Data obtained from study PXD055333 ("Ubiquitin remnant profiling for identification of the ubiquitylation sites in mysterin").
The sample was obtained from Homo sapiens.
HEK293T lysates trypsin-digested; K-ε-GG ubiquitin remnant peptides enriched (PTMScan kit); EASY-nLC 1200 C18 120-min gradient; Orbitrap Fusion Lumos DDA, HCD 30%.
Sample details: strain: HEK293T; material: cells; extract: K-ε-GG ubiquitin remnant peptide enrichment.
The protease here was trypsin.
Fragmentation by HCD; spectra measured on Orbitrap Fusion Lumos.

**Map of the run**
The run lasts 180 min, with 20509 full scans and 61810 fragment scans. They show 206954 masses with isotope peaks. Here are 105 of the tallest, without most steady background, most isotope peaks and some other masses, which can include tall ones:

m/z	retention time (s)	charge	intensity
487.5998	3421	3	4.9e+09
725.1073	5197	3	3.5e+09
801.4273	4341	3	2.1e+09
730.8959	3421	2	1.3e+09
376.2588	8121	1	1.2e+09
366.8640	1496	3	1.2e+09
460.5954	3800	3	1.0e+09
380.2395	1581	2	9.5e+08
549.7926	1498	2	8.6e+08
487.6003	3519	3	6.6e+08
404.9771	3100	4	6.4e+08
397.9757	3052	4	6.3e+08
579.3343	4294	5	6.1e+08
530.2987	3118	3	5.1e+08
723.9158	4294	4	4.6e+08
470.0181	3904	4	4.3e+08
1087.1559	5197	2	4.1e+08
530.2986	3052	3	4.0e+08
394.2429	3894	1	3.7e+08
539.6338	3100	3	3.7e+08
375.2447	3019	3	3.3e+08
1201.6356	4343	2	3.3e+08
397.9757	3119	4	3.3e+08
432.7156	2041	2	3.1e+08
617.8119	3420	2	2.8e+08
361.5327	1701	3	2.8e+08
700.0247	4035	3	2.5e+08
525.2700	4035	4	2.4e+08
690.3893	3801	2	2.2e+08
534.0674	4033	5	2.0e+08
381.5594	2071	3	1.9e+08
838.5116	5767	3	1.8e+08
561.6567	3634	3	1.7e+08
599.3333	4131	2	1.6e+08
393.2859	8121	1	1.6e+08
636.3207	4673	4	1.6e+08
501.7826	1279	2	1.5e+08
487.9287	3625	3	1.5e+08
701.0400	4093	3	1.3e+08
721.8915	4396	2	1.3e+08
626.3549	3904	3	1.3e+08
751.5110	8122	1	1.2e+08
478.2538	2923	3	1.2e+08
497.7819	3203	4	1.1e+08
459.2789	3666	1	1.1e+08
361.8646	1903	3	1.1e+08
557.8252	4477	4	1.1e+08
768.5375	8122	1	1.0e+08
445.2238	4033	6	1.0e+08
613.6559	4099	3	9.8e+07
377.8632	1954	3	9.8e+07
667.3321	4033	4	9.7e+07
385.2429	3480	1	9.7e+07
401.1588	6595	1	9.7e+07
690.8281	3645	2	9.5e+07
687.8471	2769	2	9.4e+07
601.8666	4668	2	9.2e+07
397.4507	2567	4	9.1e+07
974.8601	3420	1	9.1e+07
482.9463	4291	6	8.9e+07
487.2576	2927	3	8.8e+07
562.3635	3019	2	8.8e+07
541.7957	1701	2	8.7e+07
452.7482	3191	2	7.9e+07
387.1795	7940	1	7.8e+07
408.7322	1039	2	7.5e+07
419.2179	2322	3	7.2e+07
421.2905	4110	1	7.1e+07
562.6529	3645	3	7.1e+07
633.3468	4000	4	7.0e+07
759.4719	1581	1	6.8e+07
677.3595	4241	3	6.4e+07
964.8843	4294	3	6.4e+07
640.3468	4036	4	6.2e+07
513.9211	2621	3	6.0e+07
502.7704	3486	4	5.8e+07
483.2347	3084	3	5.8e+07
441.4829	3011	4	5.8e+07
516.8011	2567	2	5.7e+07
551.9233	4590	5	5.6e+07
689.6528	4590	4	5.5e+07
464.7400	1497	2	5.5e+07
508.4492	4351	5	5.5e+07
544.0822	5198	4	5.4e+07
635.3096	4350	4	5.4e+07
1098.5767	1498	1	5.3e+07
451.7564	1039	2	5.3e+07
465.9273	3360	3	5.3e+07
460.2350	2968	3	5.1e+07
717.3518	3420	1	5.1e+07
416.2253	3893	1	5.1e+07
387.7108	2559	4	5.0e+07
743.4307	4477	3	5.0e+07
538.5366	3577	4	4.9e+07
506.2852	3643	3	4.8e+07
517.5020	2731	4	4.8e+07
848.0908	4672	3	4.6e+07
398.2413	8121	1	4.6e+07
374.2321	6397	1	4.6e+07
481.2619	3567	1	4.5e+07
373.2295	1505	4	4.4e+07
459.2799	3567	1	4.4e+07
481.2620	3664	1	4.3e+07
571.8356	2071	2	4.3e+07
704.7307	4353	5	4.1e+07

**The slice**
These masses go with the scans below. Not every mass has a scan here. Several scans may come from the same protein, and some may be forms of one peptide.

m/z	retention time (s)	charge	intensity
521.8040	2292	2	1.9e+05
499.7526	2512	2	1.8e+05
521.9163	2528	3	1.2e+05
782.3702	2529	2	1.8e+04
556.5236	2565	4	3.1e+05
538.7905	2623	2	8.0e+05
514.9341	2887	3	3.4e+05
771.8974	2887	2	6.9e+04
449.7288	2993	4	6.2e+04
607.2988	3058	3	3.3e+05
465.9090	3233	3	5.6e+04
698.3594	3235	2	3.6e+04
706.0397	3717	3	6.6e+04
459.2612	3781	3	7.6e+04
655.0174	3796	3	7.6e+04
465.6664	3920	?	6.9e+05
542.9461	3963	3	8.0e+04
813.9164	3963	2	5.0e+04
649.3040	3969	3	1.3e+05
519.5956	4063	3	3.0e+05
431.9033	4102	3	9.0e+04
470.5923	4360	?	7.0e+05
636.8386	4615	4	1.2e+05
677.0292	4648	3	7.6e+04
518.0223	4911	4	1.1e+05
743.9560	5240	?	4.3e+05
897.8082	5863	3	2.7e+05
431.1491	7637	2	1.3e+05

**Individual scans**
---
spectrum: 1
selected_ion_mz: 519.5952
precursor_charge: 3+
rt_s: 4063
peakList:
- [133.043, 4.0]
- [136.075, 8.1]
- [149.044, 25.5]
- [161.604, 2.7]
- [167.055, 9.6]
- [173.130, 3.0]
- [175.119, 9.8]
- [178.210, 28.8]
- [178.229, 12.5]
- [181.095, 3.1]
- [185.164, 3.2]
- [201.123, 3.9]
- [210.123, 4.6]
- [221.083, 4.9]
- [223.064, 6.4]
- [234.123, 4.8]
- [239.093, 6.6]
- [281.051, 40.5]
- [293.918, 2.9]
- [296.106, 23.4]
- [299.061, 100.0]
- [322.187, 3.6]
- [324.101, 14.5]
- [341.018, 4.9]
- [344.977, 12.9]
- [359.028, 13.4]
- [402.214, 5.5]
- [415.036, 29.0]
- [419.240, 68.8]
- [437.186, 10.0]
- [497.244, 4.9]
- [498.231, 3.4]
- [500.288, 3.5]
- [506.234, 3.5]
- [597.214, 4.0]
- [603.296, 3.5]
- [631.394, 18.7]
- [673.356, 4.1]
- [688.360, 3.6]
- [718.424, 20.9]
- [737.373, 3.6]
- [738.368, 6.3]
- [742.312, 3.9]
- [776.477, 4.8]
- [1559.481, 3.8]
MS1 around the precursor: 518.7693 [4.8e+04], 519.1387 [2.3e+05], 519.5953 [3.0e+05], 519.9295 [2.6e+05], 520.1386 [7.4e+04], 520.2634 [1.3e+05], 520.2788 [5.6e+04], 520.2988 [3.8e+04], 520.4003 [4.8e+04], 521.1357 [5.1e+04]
Proposed sequence: C[+57.0215]YLC[+57.0215]K[+114.0429]SLVPFR - secure, 99%
From: BRCA1-A complex subunit RAP80 (UIMC1, Q96RL1)
Labelled peaks: a1 at 133.043, imm(Y) at 136.075, y1 at 175.119, y3 2+ at 210.123, a2 at 296.106, y2 at 322.187, b2 at 324.101, y3-NH3 at 402.214, y3 at 419.240, b3 at 437.186, b4 at 597.214, y5 at 631.394, y6 at 718.424

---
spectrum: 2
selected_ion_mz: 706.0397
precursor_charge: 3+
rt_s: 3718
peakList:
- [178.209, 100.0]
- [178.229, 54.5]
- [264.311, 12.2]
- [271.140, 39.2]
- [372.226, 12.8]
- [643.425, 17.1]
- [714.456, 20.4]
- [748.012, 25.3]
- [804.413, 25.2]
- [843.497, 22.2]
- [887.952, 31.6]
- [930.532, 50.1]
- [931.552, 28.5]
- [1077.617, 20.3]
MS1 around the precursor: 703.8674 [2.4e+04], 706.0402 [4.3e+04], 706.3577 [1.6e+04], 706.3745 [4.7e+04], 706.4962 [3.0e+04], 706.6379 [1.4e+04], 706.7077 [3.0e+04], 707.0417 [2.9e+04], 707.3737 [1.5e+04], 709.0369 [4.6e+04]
Proposed sequence: VK[+114.0429]PAPDETSFSEALLK[+114.0429]R - uncertain, 40%
From: Interleukin enhancer-binding factor 2 (ILF2, Q12905), if the peptide is right
Labelled peaks: y4 at 643.425, y5 at 714.456, y6 at 843.497, y15 2+ at 887.952, y7 at 930.532, y8 at 1077.617

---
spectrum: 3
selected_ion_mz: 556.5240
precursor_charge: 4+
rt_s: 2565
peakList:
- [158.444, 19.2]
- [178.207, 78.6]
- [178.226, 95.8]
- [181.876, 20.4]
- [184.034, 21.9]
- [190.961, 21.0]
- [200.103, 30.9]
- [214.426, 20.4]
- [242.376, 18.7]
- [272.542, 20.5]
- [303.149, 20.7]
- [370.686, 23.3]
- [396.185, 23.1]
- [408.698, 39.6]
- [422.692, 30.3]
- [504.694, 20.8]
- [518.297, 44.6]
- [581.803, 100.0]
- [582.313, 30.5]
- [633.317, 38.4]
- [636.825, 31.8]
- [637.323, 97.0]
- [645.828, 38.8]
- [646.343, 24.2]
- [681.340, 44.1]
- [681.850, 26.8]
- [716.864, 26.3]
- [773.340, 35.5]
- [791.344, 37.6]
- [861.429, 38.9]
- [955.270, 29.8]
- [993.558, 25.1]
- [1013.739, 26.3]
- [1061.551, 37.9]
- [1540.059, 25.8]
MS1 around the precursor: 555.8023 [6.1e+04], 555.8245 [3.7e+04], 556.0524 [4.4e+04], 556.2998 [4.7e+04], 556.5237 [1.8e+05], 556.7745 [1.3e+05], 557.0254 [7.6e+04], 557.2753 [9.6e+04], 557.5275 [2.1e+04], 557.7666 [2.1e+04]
Proposed sequence: TK[+114.0429]SDSGTAAQTSLDIDKNEK - probable, 90%
From: BRCA1-A complex subunit RAP80 (UIMC1, Q96RL1)
Labelled peaks: internal-AQ at 200.103, b7 2+ at 396.185, b8-H2O 2+ at 422.692, y4 at 518.297, y10 2+ at 581.803, y5 at 633.317, y11-H2O 2+ at 636.825, y11-NH3 2+ at 637.323, y11 2+ at 645.828, y12 2+ at 681.340, y13 2+ at 716.864, b7-H2O at 773.340, b7 at 791.344, y7 at 861.429, y9 at 1061.551

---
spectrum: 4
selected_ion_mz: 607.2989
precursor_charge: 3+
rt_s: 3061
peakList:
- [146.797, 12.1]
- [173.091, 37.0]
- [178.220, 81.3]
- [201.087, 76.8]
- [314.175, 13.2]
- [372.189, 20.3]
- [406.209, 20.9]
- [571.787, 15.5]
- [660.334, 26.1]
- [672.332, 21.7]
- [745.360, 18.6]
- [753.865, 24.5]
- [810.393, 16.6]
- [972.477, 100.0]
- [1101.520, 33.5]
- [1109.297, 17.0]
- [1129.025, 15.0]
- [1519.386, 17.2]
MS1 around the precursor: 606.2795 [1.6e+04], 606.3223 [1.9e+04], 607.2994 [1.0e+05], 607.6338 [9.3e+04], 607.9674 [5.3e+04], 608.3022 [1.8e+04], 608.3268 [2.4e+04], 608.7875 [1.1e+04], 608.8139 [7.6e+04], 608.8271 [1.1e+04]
Proposed sequence: AELYK[+114.0429]EPTNEELNR - probable, 90%
From: Nucleolar protein 6 (NOL6, Q9H6R4)
Labelled peaks: a2 at 173.091, b2 at 201.087, b3 at 314.175, internal-K[+114.0429]E at 372.189, internal-YK[+114.0429] at 406.209, y5 at 660.334, y10 2+ at 672.332, y11 2+ at 753.865, y8 at 972.477, y9 at 1101.520

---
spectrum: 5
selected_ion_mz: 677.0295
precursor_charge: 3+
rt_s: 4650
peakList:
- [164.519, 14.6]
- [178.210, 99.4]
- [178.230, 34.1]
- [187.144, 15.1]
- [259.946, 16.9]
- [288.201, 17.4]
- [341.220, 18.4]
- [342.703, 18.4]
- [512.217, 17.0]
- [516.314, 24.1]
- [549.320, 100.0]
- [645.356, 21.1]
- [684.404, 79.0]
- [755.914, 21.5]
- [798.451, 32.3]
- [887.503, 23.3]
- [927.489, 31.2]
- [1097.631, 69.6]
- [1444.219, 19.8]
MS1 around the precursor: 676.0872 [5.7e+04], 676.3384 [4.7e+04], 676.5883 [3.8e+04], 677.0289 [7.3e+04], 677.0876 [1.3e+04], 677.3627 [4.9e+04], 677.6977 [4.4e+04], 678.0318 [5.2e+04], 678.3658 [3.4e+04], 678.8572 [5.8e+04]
Proposed sequence: LGSFNLEK[+114.0429]VENPAEVIR - probable, 90%
From: DNA repair protein XRCC4 (XRCC4, Q13426)
Labelled peaks: y2 at 288.201, y6 2+ at 342.703, y4 at 516.314, y6 at 684.404, y12 2+ at 755.914, y7 at 798.451, y8 at 927.489

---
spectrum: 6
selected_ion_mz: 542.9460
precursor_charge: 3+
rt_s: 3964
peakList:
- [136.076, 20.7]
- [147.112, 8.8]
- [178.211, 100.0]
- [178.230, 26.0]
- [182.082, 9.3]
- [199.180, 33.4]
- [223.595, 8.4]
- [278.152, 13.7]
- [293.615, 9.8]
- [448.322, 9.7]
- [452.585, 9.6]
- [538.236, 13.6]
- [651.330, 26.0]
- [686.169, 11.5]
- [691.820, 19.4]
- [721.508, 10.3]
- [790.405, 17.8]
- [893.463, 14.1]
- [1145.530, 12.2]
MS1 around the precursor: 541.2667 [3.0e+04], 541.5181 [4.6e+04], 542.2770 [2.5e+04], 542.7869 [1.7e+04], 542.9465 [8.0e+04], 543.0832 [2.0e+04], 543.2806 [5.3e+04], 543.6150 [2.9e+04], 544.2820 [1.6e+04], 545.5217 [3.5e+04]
Proposed sequence: LLQESYK[+114.0429]LMEMK - probable, 90%
From: Kinetochore-associated protein 1 (KNTC1, P50748)
Labelled peaks: imm(Y) at 136.076, y1 at 147.112, a2 at 199.180, y2 at 278.152, y4 at 538.236, y10-H2O 2+ at 691.820, y6 at 893.463

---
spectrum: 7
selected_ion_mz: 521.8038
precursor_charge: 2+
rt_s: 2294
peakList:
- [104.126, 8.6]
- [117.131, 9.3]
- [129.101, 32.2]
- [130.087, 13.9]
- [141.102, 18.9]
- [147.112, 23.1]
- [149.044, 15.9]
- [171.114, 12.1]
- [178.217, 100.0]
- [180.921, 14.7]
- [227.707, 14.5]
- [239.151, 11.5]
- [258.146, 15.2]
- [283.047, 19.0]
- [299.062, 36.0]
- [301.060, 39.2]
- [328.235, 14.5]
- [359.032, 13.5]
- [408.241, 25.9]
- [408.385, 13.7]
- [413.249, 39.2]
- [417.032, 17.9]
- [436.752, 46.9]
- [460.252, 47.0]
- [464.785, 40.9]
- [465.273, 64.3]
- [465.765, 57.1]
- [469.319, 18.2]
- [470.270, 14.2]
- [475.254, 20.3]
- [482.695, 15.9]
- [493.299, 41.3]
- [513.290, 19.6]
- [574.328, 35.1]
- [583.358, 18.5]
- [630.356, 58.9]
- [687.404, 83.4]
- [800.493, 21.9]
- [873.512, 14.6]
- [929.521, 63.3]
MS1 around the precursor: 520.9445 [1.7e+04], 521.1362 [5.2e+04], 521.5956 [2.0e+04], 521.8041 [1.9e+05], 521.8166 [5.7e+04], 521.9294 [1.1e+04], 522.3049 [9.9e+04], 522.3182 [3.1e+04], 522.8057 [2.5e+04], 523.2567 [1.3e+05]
Proposed sequence: not identified

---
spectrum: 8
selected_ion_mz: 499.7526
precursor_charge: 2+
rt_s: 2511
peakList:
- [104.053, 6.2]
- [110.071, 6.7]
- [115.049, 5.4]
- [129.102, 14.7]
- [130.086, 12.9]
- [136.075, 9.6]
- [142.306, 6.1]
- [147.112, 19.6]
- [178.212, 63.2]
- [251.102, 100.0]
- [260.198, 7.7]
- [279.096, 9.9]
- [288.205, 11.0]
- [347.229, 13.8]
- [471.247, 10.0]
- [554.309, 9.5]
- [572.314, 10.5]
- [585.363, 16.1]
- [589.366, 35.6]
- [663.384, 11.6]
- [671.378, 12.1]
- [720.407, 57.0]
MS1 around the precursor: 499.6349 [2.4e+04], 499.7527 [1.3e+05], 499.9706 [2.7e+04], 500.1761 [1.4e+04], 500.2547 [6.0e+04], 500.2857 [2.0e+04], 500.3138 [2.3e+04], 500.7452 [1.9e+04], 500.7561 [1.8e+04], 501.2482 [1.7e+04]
Proposed sequence: DYMK[+114.0429]SIK - secure, 99%
From: Translationally-controlled tumor protein (TPT1, P13693) (or a close relative)
Labelled peaks: imm(M) at 104.053, y1-H2O at 129.102, y1-NH3 at 130.086, imm(Y) at 136.075, y1 at 147.112, a2 at 251.102, y2 at 260.198, b2 at 279.096, y3 at 347.229, y4 at 589.366, y5 at 720.407

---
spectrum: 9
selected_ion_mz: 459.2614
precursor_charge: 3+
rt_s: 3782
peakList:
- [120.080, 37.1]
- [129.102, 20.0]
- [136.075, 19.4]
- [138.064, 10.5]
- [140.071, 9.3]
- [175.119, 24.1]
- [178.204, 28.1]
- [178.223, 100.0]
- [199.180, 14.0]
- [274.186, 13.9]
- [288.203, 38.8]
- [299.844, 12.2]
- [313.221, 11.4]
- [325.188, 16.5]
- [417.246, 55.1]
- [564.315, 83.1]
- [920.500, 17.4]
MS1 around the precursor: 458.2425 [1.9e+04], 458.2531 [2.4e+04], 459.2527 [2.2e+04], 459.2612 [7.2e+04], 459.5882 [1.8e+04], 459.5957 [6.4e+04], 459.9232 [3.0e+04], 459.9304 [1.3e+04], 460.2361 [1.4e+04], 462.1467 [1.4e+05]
Proposed sequence: QTIINK[+114.0429]FELR - secure, 99%
From: Pericentrin (PCNT, O95613)
Labelled peaks: imm(F) at 120.080, y1 at 175.119, y2 at 288.203, b3-H2O at 325.188, y3 at 417.246, y4 at 564.315, y6 at 920.500

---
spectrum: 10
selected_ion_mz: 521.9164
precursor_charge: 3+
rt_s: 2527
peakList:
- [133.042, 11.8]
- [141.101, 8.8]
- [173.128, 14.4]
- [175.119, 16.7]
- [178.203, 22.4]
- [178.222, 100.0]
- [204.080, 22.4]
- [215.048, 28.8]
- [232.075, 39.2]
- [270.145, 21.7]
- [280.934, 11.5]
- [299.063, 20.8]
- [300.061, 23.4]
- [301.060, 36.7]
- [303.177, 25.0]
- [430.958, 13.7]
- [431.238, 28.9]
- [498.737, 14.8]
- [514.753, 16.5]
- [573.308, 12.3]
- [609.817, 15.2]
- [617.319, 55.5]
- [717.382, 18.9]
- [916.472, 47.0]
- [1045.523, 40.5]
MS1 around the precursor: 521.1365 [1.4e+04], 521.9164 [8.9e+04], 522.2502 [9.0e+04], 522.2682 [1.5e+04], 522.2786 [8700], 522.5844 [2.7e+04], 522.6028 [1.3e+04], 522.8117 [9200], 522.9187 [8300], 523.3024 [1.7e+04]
Proposed sequence: AC[+57.0215]STVEGK[+114.0429]WQQR - secure, 99%
From: BRCA1-A complex subunit RAP80 (UIMC1, Q96RL1)
Labelled peaks: imm(C(cam)) at 133.042, y1 at 175.119, a2 at 204.080, b2 at 232.075, y2 at 303.177, y3 at 431.238, y7-NH3 2+ at 514.753, y4 at 617.319, y6 at 916.472, y7 at 1045.523

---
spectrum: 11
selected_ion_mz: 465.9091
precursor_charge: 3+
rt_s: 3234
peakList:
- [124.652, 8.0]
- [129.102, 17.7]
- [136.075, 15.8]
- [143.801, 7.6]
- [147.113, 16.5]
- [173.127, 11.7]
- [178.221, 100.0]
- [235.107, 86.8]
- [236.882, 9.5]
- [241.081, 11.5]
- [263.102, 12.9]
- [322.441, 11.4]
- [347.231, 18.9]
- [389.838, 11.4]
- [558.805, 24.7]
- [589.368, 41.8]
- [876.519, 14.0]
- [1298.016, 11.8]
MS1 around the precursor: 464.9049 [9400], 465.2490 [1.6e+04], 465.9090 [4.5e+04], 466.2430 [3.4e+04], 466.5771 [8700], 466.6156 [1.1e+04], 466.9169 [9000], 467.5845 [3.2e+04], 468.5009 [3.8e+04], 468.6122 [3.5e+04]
Proposed sequence: DFQESSIK[+114.0429]SLK - secure, 99%
From: BRCA1-A complex subunit RAP80 (UIMC1, Q96RL1)
Labelled peaks: y1-H2O at 129.102, y1 at 147.113, a2 at 235.107, b2 at 263.102, y3 at 347.231, y9-NH3 2+ at 558.805, y4 at 589.368, y7 at 876.519

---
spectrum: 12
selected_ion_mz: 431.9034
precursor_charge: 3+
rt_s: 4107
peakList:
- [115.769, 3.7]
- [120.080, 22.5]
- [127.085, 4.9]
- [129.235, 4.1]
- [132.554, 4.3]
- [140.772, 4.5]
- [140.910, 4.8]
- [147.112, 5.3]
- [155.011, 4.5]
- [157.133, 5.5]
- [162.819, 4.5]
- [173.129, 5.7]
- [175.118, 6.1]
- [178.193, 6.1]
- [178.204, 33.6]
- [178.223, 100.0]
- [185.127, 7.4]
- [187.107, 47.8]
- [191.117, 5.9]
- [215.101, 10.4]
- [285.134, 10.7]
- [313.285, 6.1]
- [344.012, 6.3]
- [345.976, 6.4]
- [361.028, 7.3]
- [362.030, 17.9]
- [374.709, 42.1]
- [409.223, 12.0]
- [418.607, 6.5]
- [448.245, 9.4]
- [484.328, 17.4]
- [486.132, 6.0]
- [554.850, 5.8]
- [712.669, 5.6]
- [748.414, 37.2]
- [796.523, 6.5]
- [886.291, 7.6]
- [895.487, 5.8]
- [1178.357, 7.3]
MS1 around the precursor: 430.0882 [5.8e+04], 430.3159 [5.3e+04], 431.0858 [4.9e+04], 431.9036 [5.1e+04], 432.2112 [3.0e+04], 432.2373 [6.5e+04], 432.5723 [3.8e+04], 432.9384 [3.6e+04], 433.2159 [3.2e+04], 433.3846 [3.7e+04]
Proposed sequence: DVIAFPK[+114.0429]SFR - secure, 99%
From: Aspartate--tRNA ligase, mitochondrial (DARS2, Q6PI48)
Labelled peaks: imm(F) at 120.080, y1 at 175.118, a2 at 187.107, b2 at 215.101, y5 2+ at 374.709, y3 at 409.223, y6 2+ at 448.245, y5 at 748.414, y6 at 895.487

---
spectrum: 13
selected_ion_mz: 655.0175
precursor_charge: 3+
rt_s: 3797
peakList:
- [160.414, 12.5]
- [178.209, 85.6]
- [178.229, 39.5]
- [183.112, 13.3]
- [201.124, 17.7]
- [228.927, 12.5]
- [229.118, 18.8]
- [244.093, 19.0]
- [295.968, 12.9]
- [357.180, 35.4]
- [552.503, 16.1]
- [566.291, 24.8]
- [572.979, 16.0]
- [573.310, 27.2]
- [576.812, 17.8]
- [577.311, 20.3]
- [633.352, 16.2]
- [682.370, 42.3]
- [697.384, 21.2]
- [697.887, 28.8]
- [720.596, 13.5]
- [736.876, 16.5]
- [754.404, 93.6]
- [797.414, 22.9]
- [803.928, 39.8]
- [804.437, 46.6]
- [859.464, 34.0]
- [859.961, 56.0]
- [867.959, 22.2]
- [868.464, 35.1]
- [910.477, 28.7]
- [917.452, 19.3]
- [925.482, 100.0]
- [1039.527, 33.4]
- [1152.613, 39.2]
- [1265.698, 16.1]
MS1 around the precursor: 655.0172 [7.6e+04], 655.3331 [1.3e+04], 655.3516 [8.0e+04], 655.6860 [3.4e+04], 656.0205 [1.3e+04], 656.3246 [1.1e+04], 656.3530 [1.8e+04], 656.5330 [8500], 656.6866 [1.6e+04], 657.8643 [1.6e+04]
Proposed sequence: IDQVNQLLELDHQK[+114.0429]R - secure, 99%
From: COP9 signalosome complex subunit 2 (COPS2, P61201)
Labelled peaks: a2 at 201.124, b2 at 229.118, internal-DQ at 244.093, b3 at 357.180, y8 2+ at 576.812, y8 2+ M+1 at 577.311, y9 2+ at 633.352, y4 at 682.370, y10 2+ at 697.384, y10 2+ M+1 at 697.887, y11 2+ at 754.404, y5 at 797.414, y12 2+ at 803.928, y12 2+ M+1 at 804.437, y13-NH3 2+ at 859.464, y13-NH3 2+ M+1 at 859.961, y13 2+ at 867.959, y13 2+ M+1 at 868.464, y6 at 910.477, y14 2+ at 925.482, y7 at 1039.527, y8 at 1152.613, y9 at 1265.698

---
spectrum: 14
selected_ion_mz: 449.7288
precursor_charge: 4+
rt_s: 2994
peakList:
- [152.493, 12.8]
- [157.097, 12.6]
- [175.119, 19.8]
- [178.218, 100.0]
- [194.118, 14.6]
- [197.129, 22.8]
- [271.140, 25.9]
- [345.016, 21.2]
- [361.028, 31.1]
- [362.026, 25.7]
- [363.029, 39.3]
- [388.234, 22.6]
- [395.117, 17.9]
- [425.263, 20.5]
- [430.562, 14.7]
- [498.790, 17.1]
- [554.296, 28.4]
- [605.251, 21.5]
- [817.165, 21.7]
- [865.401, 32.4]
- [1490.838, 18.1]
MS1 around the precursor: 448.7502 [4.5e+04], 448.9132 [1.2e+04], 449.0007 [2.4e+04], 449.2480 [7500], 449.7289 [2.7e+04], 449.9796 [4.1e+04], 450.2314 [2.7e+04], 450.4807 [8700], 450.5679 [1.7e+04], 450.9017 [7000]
Proposed sequence: EQGDLQEK[+114.0429]SLEHLR - probable, 90%
From: Pericentrin (PCNT, O95613)
Labelled peaks: y1 at 175.119, y3 at 425.263, y7 2+ at 498.790, y4 at 554.296

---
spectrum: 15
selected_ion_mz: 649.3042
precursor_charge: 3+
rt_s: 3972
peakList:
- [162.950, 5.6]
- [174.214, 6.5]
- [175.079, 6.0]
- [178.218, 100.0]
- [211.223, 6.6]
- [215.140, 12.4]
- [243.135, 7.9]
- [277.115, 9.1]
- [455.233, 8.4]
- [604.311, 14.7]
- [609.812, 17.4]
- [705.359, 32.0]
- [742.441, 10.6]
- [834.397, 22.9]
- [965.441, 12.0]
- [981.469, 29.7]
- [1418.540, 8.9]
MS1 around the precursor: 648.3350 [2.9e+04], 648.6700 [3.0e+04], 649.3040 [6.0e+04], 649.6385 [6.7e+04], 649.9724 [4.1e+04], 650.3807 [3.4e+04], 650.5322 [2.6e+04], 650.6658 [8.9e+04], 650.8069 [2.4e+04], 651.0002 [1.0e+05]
Proposed sequence: C[+57.0215]SSK[+114.0429]STSLFETAWEAK - probable, 90%
From: Kinetochore-associated protein 1 (KNTC1, P50748)
Labelled peaks: y5 at 604.311, y6 at 705.359, y7 at 834.397, b8 at 965.441, y8 at 981.469

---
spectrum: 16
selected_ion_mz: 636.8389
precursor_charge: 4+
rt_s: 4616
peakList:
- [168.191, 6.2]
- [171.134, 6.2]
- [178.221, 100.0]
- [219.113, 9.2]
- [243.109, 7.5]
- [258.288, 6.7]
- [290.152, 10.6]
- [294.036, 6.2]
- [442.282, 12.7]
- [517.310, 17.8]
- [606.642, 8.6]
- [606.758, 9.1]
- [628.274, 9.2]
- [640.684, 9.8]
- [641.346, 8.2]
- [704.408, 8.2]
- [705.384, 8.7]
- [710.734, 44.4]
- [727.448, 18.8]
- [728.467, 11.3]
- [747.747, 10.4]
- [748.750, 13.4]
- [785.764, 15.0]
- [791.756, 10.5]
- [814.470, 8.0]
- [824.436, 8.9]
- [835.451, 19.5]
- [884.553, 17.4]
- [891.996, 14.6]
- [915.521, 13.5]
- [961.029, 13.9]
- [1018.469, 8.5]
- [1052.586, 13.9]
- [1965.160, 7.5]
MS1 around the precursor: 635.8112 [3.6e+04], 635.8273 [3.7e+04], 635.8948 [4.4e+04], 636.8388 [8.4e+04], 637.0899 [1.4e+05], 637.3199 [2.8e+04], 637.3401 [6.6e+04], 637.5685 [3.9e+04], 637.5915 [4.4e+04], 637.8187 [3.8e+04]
Proposed sequence: GDNQPLHIFDK[+114.0429]LHTSPLTQIR - secure, 99%
From: Peptidylprolyl isomerase domain and WD repeat-containing protein 1 (PPWD1, Q96BP3)
Labelled peaks: y4 at 517.310, b15 3+ at 606.642, y15 3+ at 640.684, y11 2+ at 704.408, y17 3+ at 710.734, y6 at 727.448, y7 at 814.470, y13 2+ at 835.451, y14 2+ at 891.996, y8 at 915.521, y9 at 1052.586

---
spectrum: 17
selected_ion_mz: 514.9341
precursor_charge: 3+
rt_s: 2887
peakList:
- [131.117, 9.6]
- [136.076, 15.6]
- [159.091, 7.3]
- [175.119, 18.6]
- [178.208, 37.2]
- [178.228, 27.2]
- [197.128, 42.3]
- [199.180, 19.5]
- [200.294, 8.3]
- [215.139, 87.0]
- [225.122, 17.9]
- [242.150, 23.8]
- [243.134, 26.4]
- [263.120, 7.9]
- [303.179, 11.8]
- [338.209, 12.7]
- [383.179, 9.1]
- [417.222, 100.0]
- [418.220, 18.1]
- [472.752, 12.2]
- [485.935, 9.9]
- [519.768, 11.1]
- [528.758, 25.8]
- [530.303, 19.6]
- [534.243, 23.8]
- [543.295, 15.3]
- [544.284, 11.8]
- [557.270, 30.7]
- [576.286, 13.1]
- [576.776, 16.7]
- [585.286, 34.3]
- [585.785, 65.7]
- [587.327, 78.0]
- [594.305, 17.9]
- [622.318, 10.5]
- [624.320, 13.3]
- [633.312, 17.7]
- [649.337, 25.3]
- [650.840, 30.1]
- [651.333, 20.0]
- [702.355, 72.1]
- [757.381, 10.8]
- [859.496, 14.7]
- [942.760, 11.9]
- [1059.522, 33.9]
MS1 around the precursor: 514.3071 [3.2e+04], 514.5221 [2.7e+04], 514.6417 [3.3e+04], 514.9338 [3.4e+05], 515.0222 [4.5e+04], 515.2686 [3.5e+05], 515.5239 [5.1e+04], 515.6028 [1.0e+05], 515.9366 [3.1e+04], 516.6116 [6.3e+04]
Proposed sequence: EILQDK[+114.0429]DGLNQR - secure, 99%
From: Nucleolar protein 6 (NOL6, Q9H6R4)
Labelled peaks: y1 at 175.119, a2 at 215.139, b2-H2O at 225.122, internal-LQ at 242.150, b2 at 243.134, y2 at 303.179, b3-H2O at 338.209, y3 at 417.222, y7 2+ at 472.752, y4 at 530.303, y9-H2O 2+ at 585.286, y9-NH3 2+ at 585.785, y5 at 587.327, y10 2+ at 650.840, y6 at 702.355, y8 at 1059.522

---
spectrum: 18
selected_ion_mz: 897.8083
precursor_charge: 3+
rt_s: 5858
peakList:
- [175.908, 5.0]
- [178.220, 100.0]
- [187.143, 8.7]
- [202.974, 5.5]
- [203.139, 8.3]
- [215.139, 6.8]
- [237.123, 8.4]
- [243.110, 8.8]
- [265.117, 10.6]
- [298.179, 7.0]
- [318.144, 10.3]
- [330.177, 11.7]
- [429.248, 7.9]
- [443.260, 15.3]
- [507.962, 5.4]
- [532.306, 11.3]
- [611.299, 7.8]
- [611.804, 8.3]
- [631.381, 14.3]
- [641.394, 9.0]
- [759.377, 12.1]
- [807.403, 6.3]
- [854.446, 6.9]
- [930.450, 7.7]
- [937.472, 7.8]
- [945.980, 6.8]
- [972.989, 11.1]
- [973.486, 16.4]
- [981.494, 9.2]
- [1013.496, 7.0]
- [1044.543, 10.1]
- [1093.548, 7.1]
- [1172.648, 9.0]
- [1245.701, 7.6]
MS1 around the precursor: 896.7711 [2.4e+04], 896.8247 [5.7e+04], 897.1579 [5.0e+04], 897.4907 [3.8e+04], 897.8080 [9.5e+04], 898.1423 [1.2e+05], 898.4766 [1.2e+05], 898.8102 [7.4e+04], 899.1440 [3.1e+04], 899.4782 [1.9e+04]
Proposed sequence: YTALDKWTNQLNSLNQAVVSK[+114.0429]LA - probable, 90%
From: COP9 signalosome complex subunit 2 (COPS2, P61201)
Labelled peaks: y2 at 203.139, a2 at 237.123, b2 at 265.117, b3-H2O at 318.144, internal-VSK[+114.0429] at 429.248, internal-SK[+114.0429]L at 443.260, y4 at 532.306, b10 2+ at 611.299, b10 2+ M+1 at 611.804, y5 at 631.381, b13-H2O 2+ at 759.377, b16-NH3 2+ at 937.472, b16 2+ at 945.980, b17-NH3 2+ at 972.989, b17-NH3 2+ M+1 at 973.486, b17 2+ at 981.494, b9 at 1093.548

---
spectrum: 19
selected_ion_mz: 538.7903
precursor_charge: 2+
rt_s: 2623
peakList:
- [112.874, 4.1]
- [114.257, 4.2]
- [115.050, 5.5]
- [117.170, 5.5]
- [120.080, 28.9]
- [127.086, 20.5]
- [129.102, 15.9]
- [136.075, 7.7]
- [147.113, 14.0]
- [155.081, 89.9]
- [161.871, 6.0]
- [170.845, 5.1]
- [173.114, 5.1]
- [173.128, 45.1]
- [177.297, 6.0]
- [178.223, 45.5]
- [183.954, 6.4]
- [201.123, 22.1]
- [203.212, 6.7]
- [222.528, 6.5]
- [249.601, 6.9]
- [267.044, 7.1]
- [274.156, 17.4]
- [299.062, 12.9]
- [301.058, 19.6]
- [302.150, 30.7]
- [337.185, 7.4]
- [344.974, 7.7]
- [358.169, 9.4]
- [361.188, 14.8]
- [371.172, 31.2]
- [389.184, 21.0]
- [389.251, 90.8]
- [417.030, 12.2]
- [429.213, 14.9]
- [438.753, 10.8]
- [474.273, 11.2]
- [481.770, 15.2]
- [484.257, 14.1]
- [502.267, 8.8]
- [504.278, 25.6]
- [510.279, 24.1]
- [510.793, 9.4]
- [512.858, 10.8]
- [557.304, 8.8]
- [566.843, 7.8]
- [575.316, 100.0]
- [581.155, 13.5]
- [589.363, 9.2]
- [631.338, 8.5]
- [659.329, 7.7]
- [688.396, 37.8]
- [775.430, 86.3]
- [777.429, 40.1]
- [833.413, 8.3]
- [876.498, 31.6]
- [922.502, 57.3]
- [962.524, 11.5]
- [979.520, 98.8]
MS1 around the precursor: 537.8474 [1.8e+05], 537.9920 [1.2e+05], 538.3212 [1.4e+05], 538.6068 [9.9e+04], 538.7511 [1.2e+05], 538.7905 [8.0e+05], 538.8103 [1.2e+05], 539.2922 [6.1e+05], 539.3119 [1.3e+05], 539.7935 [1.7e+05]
Proposed sequence: unassigned

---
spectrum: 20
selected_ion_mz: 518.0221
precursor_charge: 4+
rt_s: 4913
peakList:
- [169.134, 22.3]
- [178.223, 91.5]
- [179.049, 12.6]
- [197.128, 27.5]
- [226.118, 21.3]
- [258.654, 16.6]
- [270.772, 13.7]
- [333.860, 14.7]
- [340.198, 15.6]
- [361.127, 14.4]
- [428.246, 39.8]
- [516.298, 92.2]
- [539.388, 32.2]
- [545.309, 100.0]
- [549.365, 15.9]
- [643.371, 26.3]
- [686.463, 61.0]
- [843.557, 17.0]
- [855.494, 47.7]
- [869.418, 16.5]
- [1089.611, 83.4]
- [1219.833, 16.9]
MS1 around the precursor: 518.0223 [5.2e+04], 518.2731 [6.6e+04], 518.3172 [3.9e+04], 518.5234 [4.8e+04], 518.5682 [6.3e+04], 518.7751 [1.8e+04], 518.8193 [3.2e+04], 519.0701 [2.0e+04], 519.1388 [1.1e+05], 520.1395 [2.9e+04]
Proposed sequence: ADDGFHLLLMTPK[+114.0429]PMIR - uncertain, 60%
From: Nucleolar protein 6 (NOL6, Q9H6R4), if the peptide is right
Labelled peaks: y4 2+ at 258.654, y6 2+ at 428.246, y4 at 516.298, y6 at 855.494, b8 at 869.418

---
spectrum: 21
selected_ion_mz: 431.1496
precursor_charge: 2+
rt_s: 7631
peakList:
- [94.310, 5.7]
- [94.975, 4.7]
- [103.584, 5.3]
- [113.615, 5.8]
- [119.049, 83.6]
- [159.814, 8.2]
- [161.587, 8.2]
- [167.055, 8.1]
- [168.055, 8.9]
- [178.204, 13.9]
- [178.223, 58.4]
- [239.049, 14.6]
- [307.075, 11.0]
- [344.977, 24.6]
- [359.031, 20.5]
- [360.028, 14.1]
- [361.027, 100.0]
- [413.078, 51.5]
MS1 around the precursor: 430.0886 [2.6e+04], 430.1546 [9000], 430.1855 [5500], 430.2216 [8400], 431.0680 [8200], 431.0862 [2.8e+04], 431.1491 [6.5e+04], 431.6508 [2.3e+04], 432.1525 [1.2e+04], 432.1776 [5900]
Proposed sequence: no reliable match

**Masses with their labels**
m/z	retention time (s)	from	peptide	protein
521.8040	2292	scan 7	unlabelled	-
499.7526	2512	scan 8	DYMK[+114.0429]SIK	TPT1 (or a close relative)
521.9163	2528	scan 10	AC[+57.0215]STVEGK[+114.0429]WQQR	UIMC1
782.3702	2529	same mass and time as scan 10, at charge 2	AC[+57.0215]STVEGK[+114.0429]WQQR	UIMC1
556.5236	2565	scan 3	TK[+114.0429]SDSGTAAQTSLDIDKNEK	UIMC1
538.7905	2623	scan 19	unlabelled	-
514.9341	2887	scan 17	EILQDK[+114.0429]DGLNQR	NOL6
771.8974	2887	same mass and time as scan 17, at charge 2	EILQDK[+114.0429]DGLNQR	NOL6
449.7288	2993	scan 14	EQGDLQEK[+114.0429]SLEHLR	PCNT
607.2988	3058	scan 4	AELYK[+114.0429]EPTNEELNR	NOL6
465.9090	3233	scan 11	DFQESSIK[+114.0429]SLK	UIMC1
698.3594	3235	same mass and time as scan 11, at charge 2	DFQESSIK[+114.0429]SLK	UIMC1
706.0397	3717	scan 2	VK[+114.0429]PAPDETSFSEALLK[+114.0429]R (only a guess)	ILF2, if the peptide is right
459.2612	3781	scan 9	QTIINK[+114.0429]FELR	PCNT
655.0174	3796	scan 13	IDQVNQLLELDHQK[+114.0429]R	COPS2
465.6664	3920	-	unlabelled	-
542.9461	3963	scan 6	LLQESYK[+114.0429]LMEMK	KNTC1
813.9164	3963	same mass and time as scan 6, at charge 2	LLQESYK[+114.0429]LMEMK	KNTC1
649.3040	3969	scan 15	C[+57.0215]SSK[+114.0429]STSLFETAWEAK	KNTC1
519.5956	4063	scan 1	C[+57.0215]YLC[+57.0215]K[+114.0429]SLVPFR	UIMC1
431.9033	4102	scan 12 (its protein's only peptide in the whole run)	DVIAFPK[+114.0429]SFR	DARS2 (rests on one peptide)
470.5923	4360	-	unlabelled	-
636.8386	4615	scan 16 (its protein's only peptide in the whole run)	GDNQPLHIFDK[+114.0429]LHTSPLTQIR	PPWD1 (rests on one peptide)
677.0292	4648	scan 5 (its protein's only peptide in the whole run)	LGSFNLEK[+114.0429]VENPAEVIR	XRCC4 (rests on one peptide)
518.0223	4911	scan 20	ADDGFHLLLMTPK[+114.0429]PMIR (uncertain)	NOL6, if the peptide is right
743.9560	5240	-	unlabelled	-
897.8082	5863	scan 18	YTALDKWTNQLNSLNQAVVSK[+114.0429]LA	COPS2
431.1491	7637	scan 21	unlabelled	-

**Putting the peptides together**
- Scans 1, 3, 10 and 11: 4 peptides of BRCA1-A complex subunit RAP80 (UIMC1, Q96RL1). These scans cover residues 375-385, 543-573 and 600-611 of its 719 residues.
- Scans 4 and 17: 2 peptides of Nucleolar protein 6 (NOL6, Q9H6R4). These scans cover residues 58-71 and 187-198 of its 1146 residues. Scan 20 may belong here too.
- Scans 6 and 15: 2 peptides of Kinetochore-associated protein 1 (KNTC1, P50748). These scans cover residues 767-782 and 832-843 of its 2209 residues.
- Scans 9 and 14: 2 peptides of Pericentrin (PCNT, O95613). These scans cover residues 783-792 and 2497-2510 of its 3336 residues.
- Scans 13 and 18: 2 peptides of COP9 signalosome complex subunit 2 (COPS2, P61201). These scans cover residues 402-416 and 421-443 of its 443 residues.